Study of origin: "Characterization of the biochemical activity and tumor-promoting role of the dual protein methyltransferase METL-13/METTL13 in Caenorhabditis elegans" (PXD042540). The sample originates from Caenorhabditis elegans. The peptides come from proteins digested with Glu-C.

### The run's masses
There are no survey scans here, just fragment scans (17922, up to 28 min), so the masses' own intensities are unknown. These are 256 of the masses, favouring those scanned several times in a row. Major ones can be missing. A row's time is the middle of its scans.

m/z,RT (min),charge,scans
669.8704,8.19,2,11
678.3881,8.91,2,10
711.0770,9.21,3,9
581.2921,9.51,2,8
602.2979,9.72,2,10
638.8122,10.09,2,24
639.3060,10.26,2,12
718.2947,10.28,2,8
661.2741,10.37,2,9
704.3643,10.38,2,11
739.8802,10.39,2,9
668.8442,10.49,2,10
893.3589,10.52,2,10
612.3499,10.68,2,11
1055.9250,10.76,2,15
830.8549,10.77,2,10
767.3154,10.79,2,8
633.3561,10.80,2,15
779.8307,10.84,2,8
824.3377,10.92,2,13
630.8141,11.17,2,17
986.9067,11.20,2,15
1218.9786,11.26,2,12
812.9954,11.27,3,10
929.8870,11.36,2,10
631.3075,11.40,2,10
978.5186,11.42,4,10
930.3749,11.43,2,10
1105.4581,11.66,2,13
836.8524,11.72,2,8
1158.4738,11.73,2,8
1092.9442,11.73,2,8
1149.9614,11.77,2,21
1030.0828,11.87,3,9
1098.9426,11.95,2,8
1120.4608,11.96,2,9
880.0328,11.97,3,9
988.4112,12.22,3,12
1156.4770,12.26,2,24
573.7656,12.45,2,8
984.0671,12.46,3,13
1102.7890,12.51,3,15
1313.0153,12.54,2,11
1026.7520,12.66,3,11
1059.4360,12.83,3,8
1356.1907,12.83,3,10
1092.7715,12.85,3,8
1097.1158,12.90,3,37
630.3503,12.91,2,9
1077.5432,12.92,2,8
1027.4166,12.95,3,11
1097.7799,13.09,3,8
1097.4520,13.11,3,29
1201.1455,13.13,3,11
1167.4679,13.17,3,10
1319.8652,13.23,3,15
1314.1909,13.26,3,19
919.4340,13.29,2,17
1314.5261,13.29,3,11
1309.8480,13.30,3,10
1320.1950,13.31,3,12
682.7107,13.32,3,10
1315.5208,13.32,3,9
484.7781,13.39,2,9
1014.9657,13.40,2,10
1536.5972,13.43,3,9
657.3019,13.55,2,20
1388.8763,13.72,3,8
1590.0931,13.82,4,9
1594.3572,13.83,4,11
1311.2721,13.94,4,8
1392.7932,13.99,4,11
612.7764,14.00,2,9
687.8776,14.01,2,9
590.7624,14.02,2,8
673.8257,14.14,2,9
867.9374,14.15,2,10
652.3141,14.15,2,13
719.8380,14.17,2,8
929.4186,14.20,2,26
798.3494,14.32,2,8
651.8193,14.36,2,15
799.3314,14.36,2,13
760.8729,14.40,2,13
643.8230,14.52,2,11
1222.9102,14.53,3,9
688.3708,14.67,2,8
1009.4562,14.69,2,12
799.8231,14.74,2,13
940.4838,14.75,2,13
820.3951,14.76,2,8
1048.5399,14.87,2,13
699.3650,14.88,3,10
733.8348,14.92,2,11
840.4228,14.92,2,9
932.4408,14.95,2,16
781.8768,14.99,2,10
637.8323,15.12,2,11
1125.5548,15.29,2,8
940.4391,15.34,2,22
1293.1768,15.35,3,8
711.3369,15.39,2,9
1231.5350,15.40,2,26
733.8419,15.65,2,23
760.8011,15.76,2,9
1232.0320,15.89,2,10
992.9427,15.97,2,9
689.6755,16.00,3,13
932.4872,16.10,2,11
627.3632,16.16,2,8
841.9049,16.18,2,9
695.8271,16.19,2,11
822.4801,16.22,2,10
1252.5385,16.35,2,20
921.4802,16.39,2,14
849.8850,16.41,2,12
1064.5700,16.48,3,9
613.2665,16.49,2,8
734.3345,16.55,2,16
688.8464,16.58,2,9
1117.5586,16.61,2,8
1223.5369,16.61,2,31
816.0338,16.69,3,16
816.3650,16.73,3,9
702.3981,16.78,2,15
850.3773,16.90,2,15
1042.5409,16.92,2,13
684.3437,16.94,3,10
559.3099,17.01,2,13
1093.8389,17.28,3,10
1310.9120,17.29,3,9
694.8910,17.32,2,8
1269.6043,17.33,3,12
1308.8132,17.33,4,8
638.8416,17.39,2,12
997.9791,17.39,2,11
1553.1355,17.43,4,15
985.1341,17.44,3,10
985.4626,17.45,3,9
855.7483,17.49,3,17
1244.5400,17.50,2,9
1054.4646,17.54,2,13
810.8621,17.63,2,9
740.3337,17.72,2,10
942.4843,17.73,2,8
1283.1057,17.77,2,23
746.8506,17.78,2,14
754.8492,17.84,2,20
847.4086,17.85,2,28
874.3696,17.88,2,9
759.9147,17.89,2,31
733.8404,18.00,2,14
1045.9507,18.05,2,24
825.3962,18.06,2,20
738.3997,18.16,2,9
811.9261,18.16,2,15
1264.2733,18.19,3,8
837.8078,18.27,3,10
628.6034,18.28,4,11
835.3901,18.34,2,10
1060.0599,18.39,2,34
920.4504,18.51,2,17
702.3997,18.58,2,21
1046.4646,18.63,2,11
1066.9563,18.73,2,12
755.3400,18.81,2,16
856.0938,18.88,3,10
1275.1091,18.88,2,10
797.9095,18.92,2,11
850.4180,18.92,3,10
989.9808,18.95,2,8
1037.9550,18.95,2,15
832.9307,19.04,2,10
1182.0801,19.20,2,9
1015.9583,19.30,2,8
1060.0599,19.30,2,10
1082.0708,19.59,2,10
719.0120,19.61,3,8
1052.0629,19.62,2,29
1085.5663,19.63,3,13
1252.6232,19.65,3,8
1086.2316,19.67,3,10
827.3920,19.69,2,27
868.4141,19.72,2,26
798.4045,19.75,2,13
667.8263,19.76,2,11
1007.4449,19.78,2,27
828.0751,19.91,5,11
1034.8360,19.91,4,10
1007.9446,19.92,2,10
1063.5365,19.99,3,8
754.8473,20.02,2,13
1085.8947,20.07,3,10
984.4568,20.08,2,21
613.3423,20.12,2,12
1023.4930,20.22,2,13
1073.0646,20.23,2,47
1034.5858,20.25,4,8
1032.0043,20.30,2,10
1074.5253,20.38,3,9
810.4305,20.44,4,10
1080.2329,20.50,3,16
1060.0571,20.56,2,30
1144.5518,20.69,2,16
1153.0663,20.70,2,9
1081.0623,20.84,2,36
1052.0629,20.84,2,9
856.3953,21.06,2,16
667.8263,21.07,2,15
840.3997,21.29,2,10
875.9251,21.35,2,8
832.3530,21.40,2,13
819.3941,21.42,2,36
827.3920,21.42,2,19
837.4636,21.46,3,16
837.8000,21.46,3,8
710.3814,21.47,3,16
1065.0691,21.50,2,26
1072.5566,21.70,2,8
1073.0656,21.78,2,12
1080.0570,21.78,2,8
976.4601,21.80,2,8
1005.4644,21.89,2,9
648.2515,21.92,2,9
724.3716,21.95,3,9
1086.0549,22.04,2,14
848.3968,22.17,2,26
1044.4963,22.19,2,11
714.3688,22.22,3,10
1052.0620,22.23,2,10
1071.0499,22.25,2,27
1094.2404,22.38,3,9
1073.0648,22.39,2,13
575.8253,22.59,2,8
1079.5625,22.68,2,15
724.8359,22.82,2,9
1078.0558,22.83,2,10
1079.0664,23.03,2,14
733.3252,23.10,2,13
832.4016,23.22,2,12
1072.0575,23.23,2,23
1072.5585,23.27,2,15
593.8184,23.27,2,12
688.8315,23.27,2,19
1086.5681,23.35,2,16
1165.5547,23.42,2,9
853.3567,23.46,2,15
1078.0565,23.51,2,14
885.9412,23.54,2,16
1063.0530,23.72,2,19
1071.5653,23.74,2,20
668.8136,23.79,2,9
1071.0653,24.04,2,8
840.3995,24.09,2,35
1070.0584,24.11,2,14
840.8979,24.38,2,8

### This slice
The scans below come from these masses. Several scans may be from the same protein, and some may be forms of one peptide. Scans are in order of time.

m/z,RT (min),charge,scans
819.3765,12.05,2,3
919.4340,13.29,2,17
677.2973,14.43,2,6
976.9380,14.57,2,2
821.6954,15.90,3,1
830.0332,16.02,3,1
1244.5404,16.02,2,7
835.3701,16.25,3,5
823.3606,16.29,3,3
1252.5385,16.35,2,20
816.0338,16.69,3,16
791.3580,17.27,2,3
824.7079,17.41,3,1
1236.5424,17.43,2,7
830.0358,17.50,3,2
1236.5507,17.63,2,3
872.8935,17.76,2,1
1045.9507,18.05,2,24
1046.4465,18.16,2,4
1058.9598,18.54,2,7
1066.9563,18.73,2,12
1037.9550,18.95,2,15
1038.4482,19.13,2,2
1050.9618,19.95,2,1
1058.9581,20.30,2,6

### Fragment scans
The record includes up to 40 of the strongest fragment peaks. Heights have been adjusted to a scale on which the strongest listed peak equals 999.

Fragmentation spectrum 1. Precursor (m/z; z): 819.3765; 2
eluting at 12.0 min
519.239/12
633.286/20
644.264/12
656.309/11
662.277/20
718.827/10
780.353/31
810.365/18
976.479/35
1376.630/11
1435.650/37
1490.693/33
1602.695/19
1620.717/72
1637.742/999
Rank 1: TTGGNSGSPVFNEKNE (fairly confident)
From: Glutamyl endopeptidase (sspA, P0C1U8, Staphylococcus aureus), a common contaminant
Matched peaks: 519.239 (y4) | 633.286 (y5) | 644.264 (b8-H2O) | 662.277 (b8) | 780.353 (y6) | 810.365 (precursor-H2O^2+) | 976.479 (y8) | 1435.650 (y14) | 1490.693 (b15) | 1637.742 (precursor)

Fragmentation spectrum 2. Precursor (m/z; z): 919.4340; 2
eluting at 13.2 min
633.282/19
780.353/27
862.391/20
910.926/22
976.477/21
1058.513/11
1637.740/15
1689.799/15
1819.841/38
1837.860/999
Compared with scan 1, this peptide measures about 200.12 Da heavier. The peaks in common include scan 1's y5, y6 and y8. Moved by the same mass: that scan's b8 to 862.391 (b10 here).
Rank 1: LSTTGGNSGSPVFNEKNE (tentative)
From: Glutamyl endopeptidase (sspA, P0C1U8, Staphylococcus aureus), a common contaminant, if the peptide is right
Matched peaks: 633.282 (y5) | 780.353 (y6) | 862.391 (b10) | 910.926 (precursor-NH3^2+) | 976.477 (y8) | 1058.513 (b12) | 1637.740 (y16) | 1837.860 (precursor)

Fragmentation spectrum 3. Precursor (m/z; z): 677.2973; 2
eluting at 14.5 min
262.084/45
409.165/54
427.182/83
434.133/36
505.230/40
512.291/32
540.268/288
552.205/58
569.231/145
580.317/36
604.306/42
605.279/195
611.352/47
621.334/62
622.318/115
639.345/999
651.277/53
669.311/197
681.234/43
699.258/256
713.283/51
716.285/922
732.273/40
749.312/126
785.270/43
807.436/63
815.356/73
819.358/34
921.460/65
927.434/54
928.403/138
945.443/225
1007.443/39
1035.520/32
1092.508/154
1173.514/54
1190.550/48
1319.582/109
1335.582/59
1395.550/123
Rank 1: STTGGNSGSPVFNE (leaning)
From: Glutamyl endopeptidase (sspA, P0C1U8, Staphylococcus aureus), a common contaminant, if the peptide is right
Matched peaks: 409.165 (y3) | 732.273 (b9-NH3) | 749.312 (b9) | 819.358 (y8-NH3) | 927.434 (b11-H2O) | 928.403 (b11-NH3) | 945.443 (b11) | 1007.443 (y10) | 1092.508 (b12)

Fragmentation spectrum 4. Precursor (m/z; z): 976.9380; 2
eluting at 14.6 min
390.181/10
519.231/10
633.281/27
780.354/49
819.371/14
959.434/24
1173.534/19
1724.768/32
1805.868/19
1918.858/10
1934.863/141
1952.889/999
Rank 1: DLSTTGGNSGSPVFNEKNE (fairly confident)
From: Glutamyl endopeptidase (sspA, P0C1U8, Staphylococcus aureus), a common contaminant
Matched peaks: 633.281 (y5) | 780.354 (y6) | 819.371 (y16^2+) | 1173.534 (b13) | 1724.768 (y17) | 1952.889 (precursor)

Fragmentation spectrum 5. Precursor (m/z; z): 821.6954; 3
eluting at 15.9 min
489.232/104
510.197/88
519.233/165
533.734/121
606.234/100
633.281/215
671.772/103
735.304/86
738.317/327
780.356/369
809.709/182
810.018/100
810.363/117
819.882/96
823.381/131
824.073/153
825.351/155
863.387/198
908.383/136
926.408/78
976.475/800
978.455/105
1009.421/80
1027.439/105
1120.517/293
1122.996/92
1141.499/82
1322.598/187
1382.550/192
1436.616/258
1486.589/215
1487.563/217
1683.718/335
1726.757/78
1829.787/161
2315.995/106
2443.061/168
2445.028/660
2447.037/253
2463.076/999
Compared with scan 4, this peptide measures about 510.20 Da heavier. Recurring here: scan 4's y5 and y6. Shifted by that mass: scan 4's b13 to 1683.718 (b17 here).
Rank 1: AM(+15.99)QYDLSTTGGN(+0.98)SGSPVFNEKNE (fairly confident) or AM(+15.99)QYDLSTTGGNSGSPVFNEKNE at M+1 (doubtful)
A deamidated peptide is hard to tell from a heavier isotope of the unmodified one.
From: Glutamyl endopeptidase (sspA, P0C1U8, Staphylococcus aureus), a common contaminant
Matched peaks under the best match: 510.197 (b4) | 519.233 (y4) | 633.281 (y5) | 738.317 (b6) | 780.356 (y6) | 819.882 (y16^2+) | 825.351 (b7) | 863.387 (y17^2+) | 908.383 (b8-H2O) | 926.408 (b8) | 976.475 (y8) | 1009.421 (b9-H2O) | 1027.439 (b9) | 1120.517 (y10) | 1122.996 (y21^2+) | 1141.499 (b11) | 1322.598 (y12) | 1382.550 (b14-H2O) | 1436.616 (y14) | 1683.718 (b17) | 2315.995 (b22) | 2463.076 (precursor)

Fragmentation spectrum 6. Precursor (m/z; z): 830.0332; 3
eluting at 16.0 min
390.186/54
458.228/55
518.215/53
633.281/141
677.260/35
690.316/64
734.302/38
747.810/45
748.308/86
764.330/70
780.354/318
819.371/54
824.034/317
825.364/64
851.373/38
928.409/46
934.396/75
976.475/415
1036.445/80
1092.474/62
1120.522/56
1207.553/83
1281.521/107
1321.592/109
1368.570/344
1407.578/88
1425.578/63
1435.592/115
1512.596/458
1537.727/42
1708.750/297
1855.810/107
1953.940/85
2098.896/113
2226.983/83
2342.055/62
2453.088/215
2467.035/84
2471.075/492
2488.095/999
Rank 1: (+42.01)-AMQYDLSTTGGNSGSPVFNEKNE (doubtful)
From: Glutamyl endopeptidase (sspA, P0C1U8, Staphylococcus aureus), a common contaminant, if the peptide is right
Matched peaks: 518.215 (b4-H2O) | 633.281 (y5) | 764.330 (b6) | 780.354 (y6) | 819.371 (y16^2+) | 824.034 (precursor-H2O^3+) | 851.373 (b7) | 934.396 (b8-H2O) | 976.475 (y8) | 1036.445 (b9-NH3) | 1092.474 (b10-H2O) | 1120.522 (y10) | 1207.553 (y11) | 1281.521 (b12) | 1321.592 (y12) | 1368.570 (b13) | 1407.578 (b14-H2O) | 1425.578 (b14) | 1708.750 (b17) | 1855.810 (b18) | 2098.896 (b20) | 2226.983 (b21) | 2488.095 (precursor)

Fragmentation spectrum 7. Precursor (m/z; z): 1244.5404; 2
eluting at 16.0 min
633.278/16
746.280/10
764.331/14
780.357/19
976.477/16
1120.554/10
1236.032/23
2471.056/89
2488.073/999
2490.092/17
Rank 1: (+42.01)-AMQYDLSTTGGNSGSPVFNEKNE (doubtful)
From: Glutamyl endopeptidase (sspA, P0C1U8, Staphylococcus aureus), a common contaminant, if the peptide is right
Matched peaks: 633.278 (y5) | 764.331 (b6) | 780.357 (y6) | 976.477 (y8) | 1236.032 (precursor-NH3^2+)

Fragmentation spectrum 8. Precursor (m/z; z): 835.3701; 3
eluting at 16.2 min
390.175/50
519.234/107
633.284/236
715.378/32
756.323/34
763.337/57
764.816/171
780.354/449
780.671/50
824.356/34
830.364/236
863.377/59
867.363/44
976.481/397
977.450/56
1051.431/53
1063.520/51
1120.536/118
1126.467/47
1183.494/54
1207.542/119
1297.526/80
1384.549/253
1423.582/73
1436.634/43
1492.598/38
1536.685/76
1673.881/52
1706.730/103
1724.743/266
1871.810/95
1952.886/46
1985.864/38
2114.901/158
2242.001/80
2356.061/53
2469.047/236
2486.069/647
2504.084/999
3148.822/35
Rank 1: (+42.01)-AM(+15.99)QYDLSTTGGNSGSPVFNEKNE (doubtful)
From: Glutamyl endopeptidase (sspA, P0C1U8, Staphylococcus aureus), a common contaminant, if the peptide is right
Matched peaks: 519.234 (y4) | 633.284 (y5) | 715.378 (PVFNEK internal) | 763.337 (y6-NH3) | 780.354 (y6) | 867.363 (b7) | 976.481 (y8) | 1051.431 (b9-H2O) | 1063.520 (y9) | 1120.536 (y10) | 1126.467 (b10) | 1183.494 (b11) | 1207.542 (y11) | 1297.526 (b12) | 1384.549 (b13) | 1423.582 (b14-H2O) | 1536.685 (y15) | 1706.730 (b17-H2O) | 1724.743 (b17) | 1871.810 (b18) | 1952.886 (y19) | 1985.864 (b19) | 2114.901 (b20) | 2504.084 (precursor)

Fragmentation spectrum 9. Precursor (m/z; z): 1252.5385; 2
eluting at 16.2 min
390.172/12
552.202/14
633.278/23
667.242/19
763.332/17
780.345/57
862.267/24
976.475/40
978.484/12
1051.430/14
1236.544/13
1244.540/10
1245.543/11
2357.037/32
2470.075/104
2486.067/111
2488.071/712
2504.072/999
Rank 1: (+42.01)-AM(+15.99)QYDLSTTGGNSGSPVFNEKNE (doubtful)
From: Glutamyl endopeptidase (sspA, P0C1U8, Staphylococcus aureus), a common contaminant, if the peptide is right
Matched peaks: 552.202 (b4) | 633.278 (y5) | 667.242 (b5) | 763.332 (y6-NH3) | 780.345 (y6) | 976.475 (y8) | 1051.430 (b9-H2O) | 2357.037 (b22) | 2504.072 (precursor)

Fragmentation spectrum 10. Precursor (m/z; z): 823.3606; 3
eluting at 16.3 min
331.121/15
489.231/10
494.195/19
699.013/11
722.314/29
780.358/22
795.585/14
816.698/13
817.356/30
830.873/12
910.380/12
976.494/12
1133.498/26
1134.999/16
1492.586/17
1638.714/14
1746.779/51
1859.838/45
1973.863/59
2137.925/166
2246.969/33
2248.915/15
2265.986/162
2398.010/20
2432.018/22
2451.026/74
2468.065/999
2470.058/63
Rank 1: no peptide assigned

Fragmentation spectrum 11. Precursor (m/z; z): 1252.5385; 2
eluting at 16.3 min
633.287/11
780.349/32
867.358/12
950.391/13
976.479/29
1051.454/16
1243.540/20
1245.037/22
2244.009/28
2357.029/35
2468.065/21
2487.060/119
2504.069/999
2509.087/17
Rank 1: (+42.01)-AM(+15.99)QYDLSTTGGNSGSPVFNEKNE (doubtful)
From: Glutamyl endopeptidase (sspA, P0C1U8, Staphylococcus aureus), a common contaminant, if the peptide is right
Matched peaks: 633.287 (y5) | 780.349 (y6) | 867.358 (b7) | 950.391 (b8-H2O) | 976.479 (y8) | 1051.454 (b9-H2O) | 1243.540 (precursor-H2O^2+) | 2244.009 (y21) | 2357.029 (b22)

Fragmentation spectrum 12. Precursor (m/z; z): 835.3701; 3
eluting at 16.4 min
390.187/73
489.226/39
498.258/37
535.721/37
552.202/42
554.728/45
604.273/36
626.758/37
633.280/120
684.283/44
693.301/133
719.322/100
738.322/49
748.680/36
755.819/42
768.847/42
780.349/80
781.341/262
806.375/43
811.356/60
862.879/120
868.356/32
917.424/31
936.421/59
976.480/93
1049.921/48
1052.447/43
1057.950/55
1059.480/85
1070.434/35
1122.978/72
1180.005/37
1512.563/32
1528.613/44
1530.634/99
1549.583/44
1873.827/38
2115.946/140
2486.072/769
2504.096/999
Rank 1: (+42.01)-AM(+15.99)QYDLSTTGGNSGSPVFNEKNE (doubtful)
From: Glutamyl endopeptidase (sspA, P0C1U8, Staphylococcus aureus), a common contaminant, if the peptide is right
Matched peaks: 552.202 (b4) | 604.273 (y11^2+) | 633.280 (y5) | 768.847 (y15^2+) | 780.349 (y6) | 862.879 (y17^2+) | 976.480 (y8) | 1528.613 (b15) | 2115.946 (y20)

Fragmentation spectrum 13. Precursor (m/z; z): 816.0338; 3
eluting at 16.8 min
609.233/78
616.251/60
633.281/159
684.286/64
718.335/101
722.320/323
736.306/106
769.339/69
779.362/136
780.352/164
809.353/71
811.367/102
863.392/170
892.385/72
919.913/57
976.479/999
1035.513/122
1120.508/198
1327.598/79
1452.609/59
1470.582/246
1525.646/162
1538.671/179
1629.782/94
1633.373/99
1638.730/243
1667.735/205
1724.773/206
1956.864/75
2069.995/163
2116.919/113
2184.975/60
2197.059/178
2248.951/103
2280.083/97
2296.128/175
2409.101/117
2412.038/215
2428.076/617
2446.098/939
Against scan 4, this peptide measures about 493.22 Da heavier. Shared peaks include that scan's y5, y6 and y17.
Rank 1: AMQYDLSTTGGNSGSPVFNEKNE (fairly confident)
From: Glutamyl endopeptidase (sspA, P0C1U8, Staphylococcus aureus), a common contaminant
Matched peaks: 609.233 (b5) | 616.251 (y5-NH3) | 633.281 (y5) | 718.335 (y14^2+) | 722.320 (b6) | 780.352 (y6) | 809.353 (b7) | 892.385 (b8-H2O) | 976.479 (y8) | 1120.508 (y10) | 1452.609 (b15-H2O) | 1724.773 (y17) | 2184.975 (b21) | 2446.098 (precursor)

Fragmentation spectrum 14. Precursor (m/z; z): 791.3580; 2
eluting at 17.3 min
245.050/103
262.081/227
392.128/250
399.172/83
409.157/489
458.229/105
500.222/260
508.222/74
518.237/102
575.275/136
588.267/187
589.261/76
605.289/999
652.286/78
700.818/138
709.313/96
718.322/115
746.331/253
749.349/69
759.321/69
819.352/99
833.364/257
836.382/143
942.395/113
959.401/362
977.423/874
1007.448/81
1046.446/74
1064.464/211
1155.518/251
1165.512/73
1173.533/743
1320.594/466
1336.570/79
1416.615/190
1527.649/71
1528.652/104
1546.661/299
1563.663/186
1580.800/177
Rank 1: DLSTTGGNSGSPVFNE (confident)
From: Glutamyl endopeptidase (sspA, P0C1U8, Staphylococcus aureus), a common contaminant
Matched peaks: 518.237 (b5) | 575.275 (b6) | 588.267 (y5-NH3) | 605.289 (y5) | 746.331 (b8) | 749.349 (y7) | 819.352 (y8-NH3) | 833.364 (b9) | 836.382 (y8) | 959.401 (b11-H2O) | 977.423 (b11) | 1007.448 (y10) | 1046.446 (y11-H2O) | 1064.464 (y11) | 1155.518 (b13-H2O) | 1165.512 (y12) | 1173.533 (b13) | 1320.594 (b14) | 1336.570 (y14-NH3) | 1416.615 (b15-H2O)

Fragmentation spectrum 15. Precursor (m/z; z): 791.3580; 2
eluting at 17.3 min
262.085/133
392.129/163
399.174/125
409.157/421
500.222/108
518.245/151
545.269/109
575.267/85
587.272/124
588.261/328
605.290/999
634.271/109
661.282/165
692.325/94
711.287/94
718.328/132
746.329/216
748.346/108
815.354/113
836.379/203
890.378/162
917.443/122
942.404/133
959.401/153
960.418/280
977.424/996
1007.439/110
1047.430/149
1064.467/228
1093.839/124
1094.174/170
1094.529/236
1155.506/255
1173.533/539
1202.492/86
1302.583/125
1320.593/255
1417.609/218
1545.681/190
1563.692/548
Same precursor as scan 14 and at about the same time. The peaks in common include scan 14's b8, b11, b13, b14, y5, y8, y10 and y11.
Rank 1: DLSTTGGNSGSPVFNE (fairly confident)
From: Glutamyl endopeptidase (sspA, P0C1U8, Staphylococcus aureus), a common contaminant
Matched peaks: 518.245 (b5) | 575.267 (b6) | 587.272 (y5-H2O) | 588.261 (y5-NH3) | 605.290 (y5) | 692.325 (y6) | 746.329 (b8) | 815.354 (b9-H2O) | 836.379 (y8) | 890.378 (b10) | 959.401 (b11-H2O) | 977.424 (b11) | 1007.439 (y10) | 1047.430 (y11-NH3) | 1064.467 (y11) | 1173.533 (b13) | 1302.583 (b14-H2O) | 1320.593 (b14) | 1417.609 (b15-NH3)

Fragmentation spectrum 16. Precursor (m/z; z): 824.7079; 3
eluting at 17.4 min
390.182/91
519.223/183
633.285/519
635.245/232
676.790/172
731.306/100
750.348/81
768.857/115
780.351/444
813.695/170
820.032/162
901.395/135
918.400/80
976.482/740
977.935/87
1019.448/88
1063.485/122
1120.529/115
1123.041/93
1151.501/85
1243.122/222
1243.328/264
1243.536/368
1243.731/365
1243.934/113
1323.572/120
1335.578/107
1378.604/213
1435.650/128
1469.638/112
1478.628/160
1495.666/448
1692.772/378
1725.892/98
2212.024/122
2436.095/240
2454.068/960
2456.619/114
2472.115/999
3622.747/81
Rank 1: unknown

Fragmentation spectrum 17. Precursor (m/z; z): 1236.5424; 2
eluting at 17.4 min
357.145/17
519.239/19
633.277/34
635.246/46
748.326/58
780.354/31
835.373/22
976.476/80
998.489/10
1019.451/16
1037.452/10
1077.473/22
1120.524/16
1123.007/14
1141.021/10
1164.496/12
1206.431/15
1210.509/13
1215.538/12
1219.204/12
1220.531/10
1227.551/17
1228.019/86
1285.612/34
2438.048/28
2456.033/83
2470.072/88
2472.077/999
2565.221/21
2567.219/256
Rank 1: (+26.02)-AMQYDLSTTGGNSGSPVFNEKNE (doubtful)
From: Glutamyl endopeptidase (sspA, P0C1U8, Staphylococcus aureus), a common contaminant, if the peptide is right
Matched peaks: 519.239 (y4) | 633.277 (y5) | 635.246 (b5) | 748.326 (b6) | 780.354 (y6) | 835.373 (b7) | 976.476 (y8) | 1019.451 (b9-H2O) | 1037.452 (b9) | 1077.473 (b10-NH3) | 1120.524 (y10) | 1227.551 (precursor-H2O^2+) | 1228.019 (precursor-NH3^2+) | 2472.077 (precursor)

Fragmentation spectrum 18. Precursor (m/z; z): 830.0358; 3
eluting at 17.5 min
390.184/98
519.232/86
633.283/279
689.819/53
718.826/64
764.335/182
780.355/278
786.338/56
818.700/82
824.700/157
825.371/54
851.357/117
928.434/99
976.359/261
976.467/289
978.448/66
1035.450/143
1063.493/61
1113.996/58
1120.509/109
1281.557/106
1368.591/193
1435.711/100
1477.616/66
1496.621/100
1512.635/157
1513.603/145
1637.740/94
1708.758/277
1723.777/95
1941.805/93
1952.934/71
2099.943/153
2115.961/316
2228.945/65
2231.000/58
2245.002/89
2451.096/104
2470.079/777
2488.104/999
Against scan 5, the neutral mass is about 25.02 Da heavier. Recurring here: that scan's y4, y5, y6, y8 and y10. Moved by the same mass: scan 5's b17 to 1708.758.
Rank 1: (+26.02)-AM(+15.99)QYDLSTTGGNSGSPVFNEKNE (leaning)
From: Glutamyl endopeptidase (sspA, P0C1U8, Staphylococcus aureus), a common contaminant, if the peptide is right
Matched peaks: 519.232 (y4) | 633.283 (y5) | 689.819 (y13^2+) | 764.335 (b6) | 780.355 (y6) | 851.357 (b7) | 976.467 (y8) | 1035.450 (b9-H2O) | 1063.493 (y9) | 1113.996 (b21^2+) | 1120.509 (y10) | 1281.557 (b12) | 1368.591 (b13) | 1512.635 (b15) | 1637.740 (y16) | 1708.758 (b17) | 2115.961 (y20) | 2488.104 (precursor)

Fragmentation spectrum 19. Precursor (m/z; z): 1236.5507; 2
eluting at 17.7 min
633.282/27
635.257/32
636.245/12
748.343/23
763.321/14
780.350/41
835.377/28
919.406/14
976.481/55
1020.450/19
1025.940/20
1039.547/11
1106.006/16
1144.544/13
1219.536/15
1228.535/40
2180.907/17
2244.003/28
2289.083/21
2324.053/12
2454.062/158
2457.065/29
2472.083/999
Rank 1: (+26.02)-AMQYDLSTTGGNSGSPVFNEKNE (doubtful)
From: Glutamyl endopeptidase (sspA, P0C1U8, Staphylococcus aureus), a common contaminant, if the peptide is right
Matched peaks: 633.282 (y5) | 635.257 (b5) | 748.343 (b6) | 763.321 (y6-NH3) | 780.350 (y6) | 835.377 (b7) | 976.481 (y8) | 1020.450 (b9-NH3) | 1106.006 (b21^2+) | 2244.003 (y21)

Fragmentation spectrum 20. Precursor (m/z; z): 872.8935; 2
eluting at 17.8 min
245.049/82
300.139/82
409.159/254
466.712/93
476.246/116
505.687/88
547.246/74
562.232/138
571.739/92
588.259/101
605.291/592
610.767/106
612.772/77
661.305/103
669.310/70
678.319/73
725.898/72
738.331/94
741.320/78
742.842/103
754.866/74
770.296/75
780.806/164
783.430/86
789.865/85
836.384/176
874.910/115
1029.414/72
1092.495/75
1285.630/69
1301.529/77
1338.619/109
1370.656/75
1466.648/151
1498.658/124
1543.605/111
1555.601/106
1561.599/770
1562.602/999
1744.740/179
Relative to scan 14, the neutral mass is about 163.07 Da heavier. Recurring here: that scan's y5 and y8. Shifted by that mass: scan 14's b6 to 738.331 (b7 here).
Rank 1: YDLSTTGGNSGSPVFNE (leaning)
From: Glutamyl endopeptidase (sspA, P0C1U8, Staphylococcus aureus), a common contaminant, if the peptide is right
Matched peaks: 588.259 (y5-NH3) | 605.291 (y5) | 738.331 (b7) | 836.384 (y8) | 1466.648 (y15)

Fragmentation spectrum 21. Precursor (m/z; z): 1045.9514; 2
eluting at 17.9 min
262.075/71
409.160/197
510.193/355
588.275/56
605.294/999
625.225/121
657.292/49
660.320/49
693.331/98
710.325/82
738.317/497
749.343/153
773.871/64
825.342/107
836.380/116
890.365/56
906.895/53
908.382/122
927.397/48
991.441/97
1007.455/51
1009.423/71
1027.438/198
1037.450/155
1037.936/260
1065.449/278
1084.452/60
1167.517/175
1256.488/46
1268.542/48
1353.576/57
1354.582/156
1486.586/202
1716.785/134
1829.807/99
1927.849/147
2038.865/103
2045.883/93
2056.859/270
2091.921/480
Relative to scan 5, this peptide measures about 372.18 Da lighter. Recurring here: that scan's b4, b6, b7 and b9.
Rank 1: AM(+15.99)QYDLSTTGGNSGSPVFNE (confident)
From: Glutamyl endopeptidase (sspA, P0C1U8, Staphylococcus aureus), a common contaminant
Matched peaks: 510.193 (b4) | 588.275 (y5-NH3) | 605.294 (y5) | 625.225 (b5) | 738.317 (b6) | 749.343 (y7) | 825.342 (b7) | 836.380 (y8) | 908.382 (b8-H2O) | 1007.455 (y10) | 1009.423 (b9-H2O) | 1027.438 (b9) | 1037.450 (precursor-NH3^2+) | 1084.452 (b10) | 1353.576 (y14) | 1486.586 (b15) | 1829.807 (b18)

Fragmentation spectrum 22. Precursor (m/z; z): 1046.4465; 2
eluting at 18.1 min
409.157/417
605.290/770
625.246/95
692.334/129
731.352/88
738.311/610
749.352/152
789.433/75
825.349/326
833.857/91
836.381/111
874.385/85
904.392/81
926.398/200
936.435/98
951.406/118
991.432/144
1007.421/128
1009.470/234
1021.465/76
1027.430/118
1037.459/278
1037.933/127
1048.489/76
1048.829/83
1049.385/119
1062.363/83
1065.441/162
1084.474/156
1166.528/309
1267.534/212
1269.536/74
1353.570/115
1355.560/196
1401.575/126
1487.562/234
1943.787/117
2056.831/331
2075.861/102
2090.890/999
Relative to scan 21, this peptide measures about 0.99 Da heavier. Recurring here: that scan's b6, b7, b9, b10, y5, y7 and y8.
Rank 1: AM(+15.99)QYDLSTTGGN(+0.98)SGSPVFNE (confident)
From: Glutamyl endopeptidase (sspA, P0C1U8, Staphylococcus aureus), a common contaminant
Matched peaks: 605.290 (y5) | 692.334 (y6) | 738.311 (b6) | 749.352 (y7) | 825.349 (b7) | 836.381 (y8) | 926.398 (b8) | 951.406 (y9) | 1027.430 (b9) | 1037.459 (precursor-H2O^2+) | 1037.933 (precursor-NH3^2+) | 1065.441 (y11) | 1084.474 (b10) | 1267.534 (y13)

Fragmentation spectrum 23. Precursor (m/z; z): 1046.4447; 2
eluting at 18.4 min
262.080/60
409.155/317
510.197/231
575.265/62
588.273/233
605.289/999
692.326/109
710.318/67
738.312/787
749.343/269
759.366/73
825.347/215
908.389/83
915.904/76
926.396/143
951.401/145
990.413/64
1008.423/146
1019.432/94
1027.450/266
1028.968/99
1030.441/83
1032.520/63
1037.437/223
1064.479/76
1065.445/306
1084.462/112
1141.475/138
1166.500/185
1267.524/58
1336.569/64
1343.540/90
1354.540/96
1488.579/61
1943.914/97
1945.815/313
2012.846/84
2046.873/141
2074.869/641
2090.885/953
Same precursor as scan 22 and at about the same time. The peaks in common include scan 22's b9, b10, y5, y6, y7, y9, y11 and y13.
Rank 1: AM(+15.99)QYDLSTTGGN(+0.98)SGSPVFNE (fairly confident)
From: Glutamyl endopeptidase (sspA, P0C1U8, Staphylococcus aureus), a common contaminant
Matched peaks: 510.197 (b4) | 588.273 (y5-NH3) | 605.289 (y5) | 692.326 (y6) | 710.318 (a6) | 738.312 (b6) | 749.343 (y7) | 825.347 (b7) | 908.389 (b8-H2O) | 926.396 (b8) | 951.401 (y9) | 990.413 (y10-H2O) | 1008.423 (y10) | 1027.450 (b9) | 1037.437 (precursor-H2O^2+) | 1065.445 (y11) | 1084.462 (b10) | 1141.475 (b11) | 1166.500 (y12) | 1267.524 (y13) | 1336.569 (y14-H2O) | 1343.540 (b13)

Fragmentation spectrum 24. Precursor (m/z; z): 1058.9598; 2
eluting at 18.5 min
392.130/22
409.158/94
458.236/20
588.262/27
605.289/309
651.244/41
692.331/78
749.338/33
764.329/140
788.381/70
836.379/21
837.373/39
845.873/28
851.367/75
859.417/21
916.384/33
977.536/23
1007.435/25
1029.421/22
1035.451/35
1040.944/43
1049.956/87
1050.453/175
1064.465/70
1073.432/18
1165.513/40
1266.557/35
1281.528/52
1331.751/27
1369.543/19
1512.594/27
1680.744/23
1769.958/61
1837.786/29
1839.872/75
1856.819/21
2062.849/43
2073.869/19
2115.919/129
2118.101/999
Compared with scan 21, this peptide measures about 26.02 Da heavier. Shared peaks include scan 21's y5, y7, y8 and y10. Shifted by that mass: scan 21's b5 to 651.244, b6 to 764.329, b7 to 851.367.
Rank 1: (+26.02)-AM(+15.99)QYDLSTTGGNSGSPVFNE (fairly confident)
From: Glutamyl endopeptidase (sspA, P0C1U8, Staphylococcus aureus), a common contaminant
Matched peaks: 588.262 (y5-NH3) | 605.289 (y5) | 651.244 (b5) | 692.331 (y6) | 749.338 (y7) | 764.329 (b6) | 836.379 (y8) | 851.367 (b7) | 1007.435 (y10) | 1035.451 (b9-H2O) | 1049.956 (precursor-H2O^2+) | 1050.453 (precursor-NH3^2+) | 1064.465 (y11) | 1165.513 (y12) | 1266.557 (y13) | 1281.528 (b12) | 1837.786 (b18-H2O)

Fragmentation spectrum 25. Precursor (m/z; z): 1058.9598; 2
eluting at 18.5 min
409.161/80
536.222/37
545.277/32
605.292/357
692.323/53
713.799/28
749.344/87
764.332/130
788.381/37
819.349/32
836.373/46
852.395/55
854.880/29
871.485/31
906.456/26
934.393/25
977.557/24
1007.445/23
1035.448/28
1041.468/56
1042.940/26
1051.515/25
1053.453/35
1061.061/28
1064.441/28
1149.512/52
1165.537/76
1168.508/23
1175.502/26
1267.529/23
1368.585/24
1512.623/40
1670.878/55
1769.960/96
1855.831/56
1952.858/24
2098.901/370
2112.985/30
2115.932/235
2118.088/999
Rank 1: (+26.02)-AM(+15.99)QYDLSTTGGNSGSPVFNE (doubtful)
From: Glutamyl endopeptidase (sspA, P0C1U8, Staphylococcus aureus), a common contaminant, if the peptide is right
Matched peaks: 536.222 (b4) | 605.292 (y5) | 692.323 (y6) | 749.344 (y7) | 764.332 (b6) | 819.349 (y8-NH3) | 836.373 (y8) | 934.393 (b8-H2O) | 1007.445 (y10) | 1035.448 (b9-H2O) | 1053.453 (b9) | 1368.585 (b13) | 1512.623 (b15) | 1855.831 (b18) | 1952.858 (b19-NH3)

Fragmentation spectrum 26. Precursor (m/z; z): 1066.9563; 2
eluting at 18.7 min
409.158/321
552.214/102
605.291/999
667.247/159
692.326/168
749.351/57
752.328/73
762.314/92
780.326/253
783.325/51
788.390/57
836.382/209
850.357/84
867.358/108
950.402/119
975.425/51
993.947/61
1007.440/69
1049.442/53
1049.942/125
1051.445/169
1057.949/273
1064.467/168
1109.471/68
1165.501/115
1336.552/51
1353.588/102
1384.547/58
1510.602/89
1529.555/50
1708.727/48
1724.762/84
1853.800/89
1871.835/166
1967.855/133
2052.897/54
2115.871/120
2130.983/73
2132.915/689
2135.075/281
Compared with scan 21, this peptide measures about 42.01 Da heavier. Recurring here: that scan's y5, y7, y8, y10 and y14. Moved by the same mass: scan 21's b4 to 552.214, b5 to 667.247, b6 to 780.326, b7 to 867.358, b18 to 1871.835.
Rank 1: (+42.01)-AM(+15.99)QYDLSTTGGNSGSPVFNE (tentative)
From: Glutamyl endopeptidase (sspA, P0C1U8, Staphylococcus aureus), a common contaminant, if the peptide is right
Matched peaks: 552.214 (b4) | 605.291 (y5) | 667.247 (b5) | 692.326 (y6) | 749.351 (y7) | 752.328 (a6) | 762.314 (b6-H2O) | 780.326 (b6) | 836.382 (y8) | 867.358 (b7) | 950.402 (b8-H2O) | 1007.440 (y10) | 1051.445 (b9-H2O) | 1057.949 (precursor-H2O^2+) | 1064.467 (y11) | 1165.501 (y12) | 1336.552 (y14-NH3) | 1353.588 (y14) | 1384.547 (b13) | 1510.602 (b15-H2O) | 1724.762 (b17) | 1853.800 (b18-H2O) | 1871.835 (b18) | 1967.855 (b19-H2O) | 2132.915 (precursor)

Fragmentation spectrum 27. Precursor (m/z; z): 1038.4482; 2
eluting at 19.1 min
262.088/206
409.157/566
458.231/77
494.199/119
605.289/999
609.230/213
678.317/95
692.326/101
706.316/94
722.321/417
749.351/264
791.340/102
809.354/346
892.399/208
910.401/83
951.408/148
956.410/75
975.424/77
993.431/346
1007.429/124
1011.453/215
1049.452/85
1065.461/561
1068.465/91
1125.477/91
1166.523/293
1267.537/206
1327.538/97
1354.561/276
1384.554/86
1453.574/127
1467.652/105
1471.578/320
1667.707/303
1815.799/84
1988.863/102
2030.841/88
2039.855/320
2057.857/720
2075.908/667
Against scan 23, the neutral mass is about 15.99 Da lighter. Recurring here: scan 23's y5, y6, y7, y9, y11 and y13. Shifted by that mass: scan 23's b4 to 494.199, b6 to 722.321, b7 to 809.354, b8 to 910.401, b9 to 1011.453.
Rank 1: AMQYDLSTTGGN(+0.98)SGSPVFNE (fairly confident)
From: Glutamyl endopeptidase (sspA, P0C1U8, Staphylococcus aureus), a common contaminant
Matched peaks: 494.199 (b4) | 605.289 (y5) | 609.230 (b5) | 692.326 (y6) | 722.321 (b6) | 749.351 (y7) | 791.340 (b7-H2O) | 809.354 (b7) | 892.399 (b8-H2O) | 910.401 (b8) | 951.408 (y9) | 993.431 (b9-H2O) | 1011.453 (b9) | 1065.461 (y11) | 1068.465 (b10) | 1125.477 (b11) | 1267.537 (y13) | 1327.538 (b13) | 1354.561 (y14) | 1384.554 (b14) | 1453.574 (b15-H2O) | 1467.652 (y15) | 1471.578 (b15) | 1667.707 (b17)

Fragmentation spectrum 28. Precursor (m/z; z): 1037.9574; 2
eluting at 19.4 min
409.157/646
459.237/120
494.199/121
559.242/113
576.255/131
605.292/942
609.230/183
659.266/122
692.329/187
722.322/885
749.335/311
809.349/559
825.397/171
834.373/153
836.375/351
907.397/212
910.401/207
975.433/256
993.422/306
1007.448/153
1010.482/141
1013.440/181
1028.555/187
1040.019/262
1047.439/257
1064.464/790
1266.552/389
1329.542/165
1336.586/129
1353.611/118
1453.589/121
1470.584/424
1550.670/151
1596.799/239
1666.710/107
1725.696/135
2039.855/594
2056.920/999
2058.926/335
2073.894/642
Relative to scan 27, this peptide measures about 0.98 Da lighter. Recurring here: that scan's b4, b5, b6, b7, b8, y5, y6 and y7. Moved by the same mass: that scan's b17 to 1666.710, y11 to 1064.464, y13 to 1266.552.
Rank 1: AMQYDLSTTGGNSGSPVFNE (confident)
From: Glutamyl endopeptidase (sspA, P0C1U8, Staphylococcus aureus), a common contaminant
Matched peaks: 494.199 (b4) | 605.292 (y5) | 609.230 (b5) | 692.329 (y6) | 722.322 (b6) | 749.335 (y7) | 809.349 (b7) | 836.375 (y8) | 910.401 (b8) | 993.422 (b9-H2O) | 1007.448 (y10) | 1047.439 (y11-NH3) | 1064.464 (y11) | 1266.552 (y13) | 1336.586 (y14-NH3) | 1353.611 (y14) | 1453.589 (b15-NH3) | 1550.670 (b16-NH3) | 1666.710 (b17)

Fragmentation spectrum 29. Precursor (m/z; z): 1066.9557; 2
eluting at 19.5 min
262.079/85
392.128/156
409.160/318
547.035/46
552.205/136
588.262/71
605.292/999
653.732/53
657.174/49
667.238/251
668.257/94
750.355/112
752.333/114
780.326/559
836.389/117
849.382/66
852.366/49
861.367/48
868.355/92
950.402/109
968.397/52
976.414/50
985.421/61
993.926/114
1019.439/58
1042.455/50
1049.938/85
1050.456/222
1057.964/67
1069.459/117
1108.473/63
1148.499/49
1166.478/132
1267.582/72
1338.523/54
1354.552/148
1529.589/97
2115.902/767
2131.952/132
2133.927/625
Rank 1: (+42.01)-AM(+15.99)QYDLSTTGGNSGSPVFNE (doubtful)
From: Glutamyl endopeptidase (sspA, P0C1U8, Staphylococcus aureus), a common contaminant, if the peptide is right
Matched peaks: 552.205 (b4) | 588.262 (y5-NH3) | 605.292 (y5) | 667.238 (b5) | 780.326 (b6) | 836.389 (y8) | 950.402 (b8-H2O) | 968.397 (b8) | 1057.964 (precursor-H2O^2+) | 1069.459 (b9) | 1108.473 (b10-H2O) | 1148.499 (y12-NH3) | 1166.478 (b11-NH3)

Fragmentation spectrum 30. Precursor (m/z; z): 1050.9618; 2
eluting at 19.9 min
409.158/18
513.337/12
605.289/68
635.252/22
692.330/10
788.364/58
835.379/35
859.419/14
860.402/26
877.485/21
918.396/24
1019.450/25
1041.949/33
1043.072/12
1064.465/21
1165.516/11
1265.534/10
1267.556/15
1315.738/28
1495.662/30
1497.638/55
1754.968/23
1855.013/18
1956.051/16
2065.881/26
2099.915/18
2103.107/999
Rank 1: (+26.02)-AMQYDLSTTGGNSGSPVFNE (doubtful)
From: Glutamyl endopeptidase (sspA, P0C1U8, Staphylococcus aureus), a common contaminant, if the peptide is right
Matched peaks: 605.289 (y5) | 635.252 (b5) | 692.330 (y6) | 835.379 (b7) | 918.396 (b8-H2O) | 1019.450 (b9-H2O) | 1041.949 (precursor-H2O^2+) | 1064.465 (y11) | 1165.516 (y12) | 1265.534 (b12)

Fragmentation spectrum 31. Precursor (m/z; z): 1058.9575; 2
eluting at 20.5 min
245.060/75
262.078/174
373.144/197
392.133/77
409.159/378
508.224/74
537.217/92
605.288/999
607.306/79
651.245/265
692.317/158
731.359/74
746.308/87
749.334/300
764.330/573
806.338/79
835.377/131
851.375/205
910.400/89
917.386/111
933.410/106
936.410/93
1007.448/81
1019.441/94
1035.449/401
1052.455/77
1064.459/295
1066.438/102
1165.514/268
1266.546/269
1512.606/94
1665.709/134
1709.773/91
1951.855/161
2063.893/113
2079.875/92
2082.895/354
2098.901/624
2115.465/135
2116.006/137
Rank 1: unassigned

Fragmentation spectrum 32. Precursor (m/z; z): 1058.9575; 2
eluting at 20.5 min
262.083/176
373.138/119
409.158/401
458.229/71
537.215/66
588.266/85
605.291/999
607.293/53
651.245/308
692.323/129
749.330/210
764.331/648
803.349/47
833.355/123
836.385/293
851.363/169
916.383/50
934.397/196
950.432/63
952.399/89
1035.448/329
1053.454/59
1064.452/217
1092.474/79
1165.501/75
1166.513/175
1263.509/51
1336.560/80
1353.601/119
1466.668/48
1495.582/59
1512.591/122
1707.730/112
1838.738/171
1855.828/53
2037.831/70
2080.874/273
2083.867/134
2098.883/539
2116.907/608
Rank 1: (+42.01)-AMQYDLSTTGGNSGSPVFNE (doubtful)
From: Glutamyl endopeptidase (sspA, P0C1U8, Staphylococcus aureus), a common contaminant, if the peptide is right
Matched peaks: 588.266 (y5-NH3) | 605.291 (y5) | 651.245 (b5) | 692.323 (y6) | 764.331 (b6) | 833.355 (b7-H2O) | 836.385 (y8) | 851.363 (b7) | 934.397 (b8-H2O) | 950.432 (y9) | 952.399 (b8) | 1035.448 (b9-H2O) | 1053.454 (b9) | 1064.452 (y11) | 1092.474 (b10-H2O) | 1165.501 (y12) | 1263.509 (b12-H2O) | 1336.560 (y14-NH3) | 1353.601 (y14) | 1466.668 (y15) | 1495.582 (b15-NH3) | 1855.828 (b18) | 2116.907 (precursor)

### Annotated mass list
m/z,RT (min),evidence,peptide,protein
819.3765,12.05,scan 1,TTGGNSGSPVFNEKNE,"sspA of Staphylococcus aureus, a contaminant"
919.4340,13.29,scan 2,LSTTGGNSGSPVFNEKNE (uncertain),"sspA of Staphylococcus aureus, a contaminant, if the peptide is right"
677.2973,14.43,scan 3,STTGGNSGSPVFNE (uncertain),"sspA of Staphylococcus aureus, a contaminant, if the peptide is right"
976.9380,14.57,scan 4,DLSTTGGNSGSPVFNEKNE,"sspA of Staphylococcus aureus, a contaminant"
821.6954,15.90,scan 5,AM(+15.99)QYDLSTTGGN(+0.98)SGSPVFNEKNE,"sspA of Staphylococcus aureus, a contaminant"
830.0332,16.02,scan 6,(+42.01)-AMQYDLSTTGGNSGSPVFNEKNE (only a guess),"sspA of Staphylococcus aureus, a contaminant, if the peptide is right"
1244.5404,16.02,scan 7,(+42.01)-AMQYDLSTTGGNSGSPVFNEKNE (only a guess),"sspA of Staphylococcus aureus, a contaminant, if the peptide is right"
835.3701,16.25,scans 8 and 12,(+42.01)-AM(+15.99)QYDLSTTGGNSGSPVFNEKNE (only a guess),"sspA of Staphylococcus aureus, a contaminant, if the peptide is right"
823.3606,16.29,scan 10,no label,-
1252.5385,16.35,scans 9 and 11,(+42.01)-AM(+15.99)QYDLSTTGGNSGSPVFNEKNE (only a guess),"sspA of Staphylococcus aureus, a contaminant, if the peptide is right"
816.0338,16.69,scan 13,AMQYDLSTTGGNSGSPVFNEKNE,"sspA of Staphylococcus aureus, a contaminant"
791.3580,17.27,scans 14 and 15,DLSTTGGNSGSPVFNE,"sspA of Staphylococcus aureus, a contaminant"
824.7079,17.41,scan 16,no label,-
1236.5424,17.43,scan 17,(+26.02)-AMQYDLSTTGGNSGSPVFNEKNE (only a guess),"sspA of Staphylococcus aureus, a contaminant, if the peptide is right"
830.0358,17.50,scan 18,(+26.02)-AM(+15.99)QYDLSTTGGNSGSPVFNEKNE (uncertain),"sspA of Staphylococcus aureus, a contaminant, if the peptide is right"
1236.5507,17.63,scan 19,(+26.02)-AMQYDLSTTGGNSGSPVFNEKNE (only a guess),"sspA of Staphylococcus aureus, a contaminant, if the peptide is right"
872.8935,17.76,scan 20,YDLSTTGGNSGSPVFNE (uncertain),"sspA of Staphylococcus aureus, a contaminant, if the peptide is right"
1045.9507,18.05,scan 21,AM(+15.99)QYDLSTTGGNSGSPVFNE,"sspA of Staphylococcus aureus, a contaminant"
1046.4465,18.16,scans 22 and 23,AM(+15.99)QYDLSTTGGN(+0.98)SGSPVFNE,"sspA of Staphylococcus aureus, a contaminant"
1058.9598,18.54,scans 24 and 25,(+26.02)-AM(+15.99)QYDLSTTGGNSGSPVFNE,"sspA of Staphylococcus aureus, a contaminant"
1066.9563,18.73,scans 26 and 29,(+42.01)-AM(+15.99)QYDLSTTGGNSGSPVFNE (uncertain),"sspA of Staphylococcus aureus, a contaminant, if the peptide is right"
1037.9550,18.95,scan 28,AMQYDLSTTGGNSGSPVFNE,"sspA of Staphylococcus aureus, a contaminant"
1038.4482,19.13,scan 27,AMQYDLSTTGGN(+0.98)SGSPVFNE,"sspA of Staphylococcus aureus, a contaminant"
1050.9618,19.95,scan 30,(+26.02)-AMQYDLSTTGGNSGSPVFNE (only a guess),"sspA of Staphylococcus aureus, a contaminant, if the peptide is right"
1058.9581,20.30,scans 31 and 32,(+42.01)-AMQYDLSTTGGNSGSPVFNE (only a guess),"sspA of Staphylococcus aureus, a contaminant, if the peptide is right"

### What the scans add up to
- Scans 1, 4, 5, 13, 14, 15, 21, 22, 23, 24, 27 and 28: 5 peptides of Glutamyl endopeptidase (sspA, P0C1U8, Staphylococcus aureus), a common contaminant. These scans cover residues 225-247 of its 336 residues. Scans 2, 3, 6, 7, 8, 9, 11, 12, 17, 18, 19, 20, 25, 26, 29, 30 and 32 may belong here too.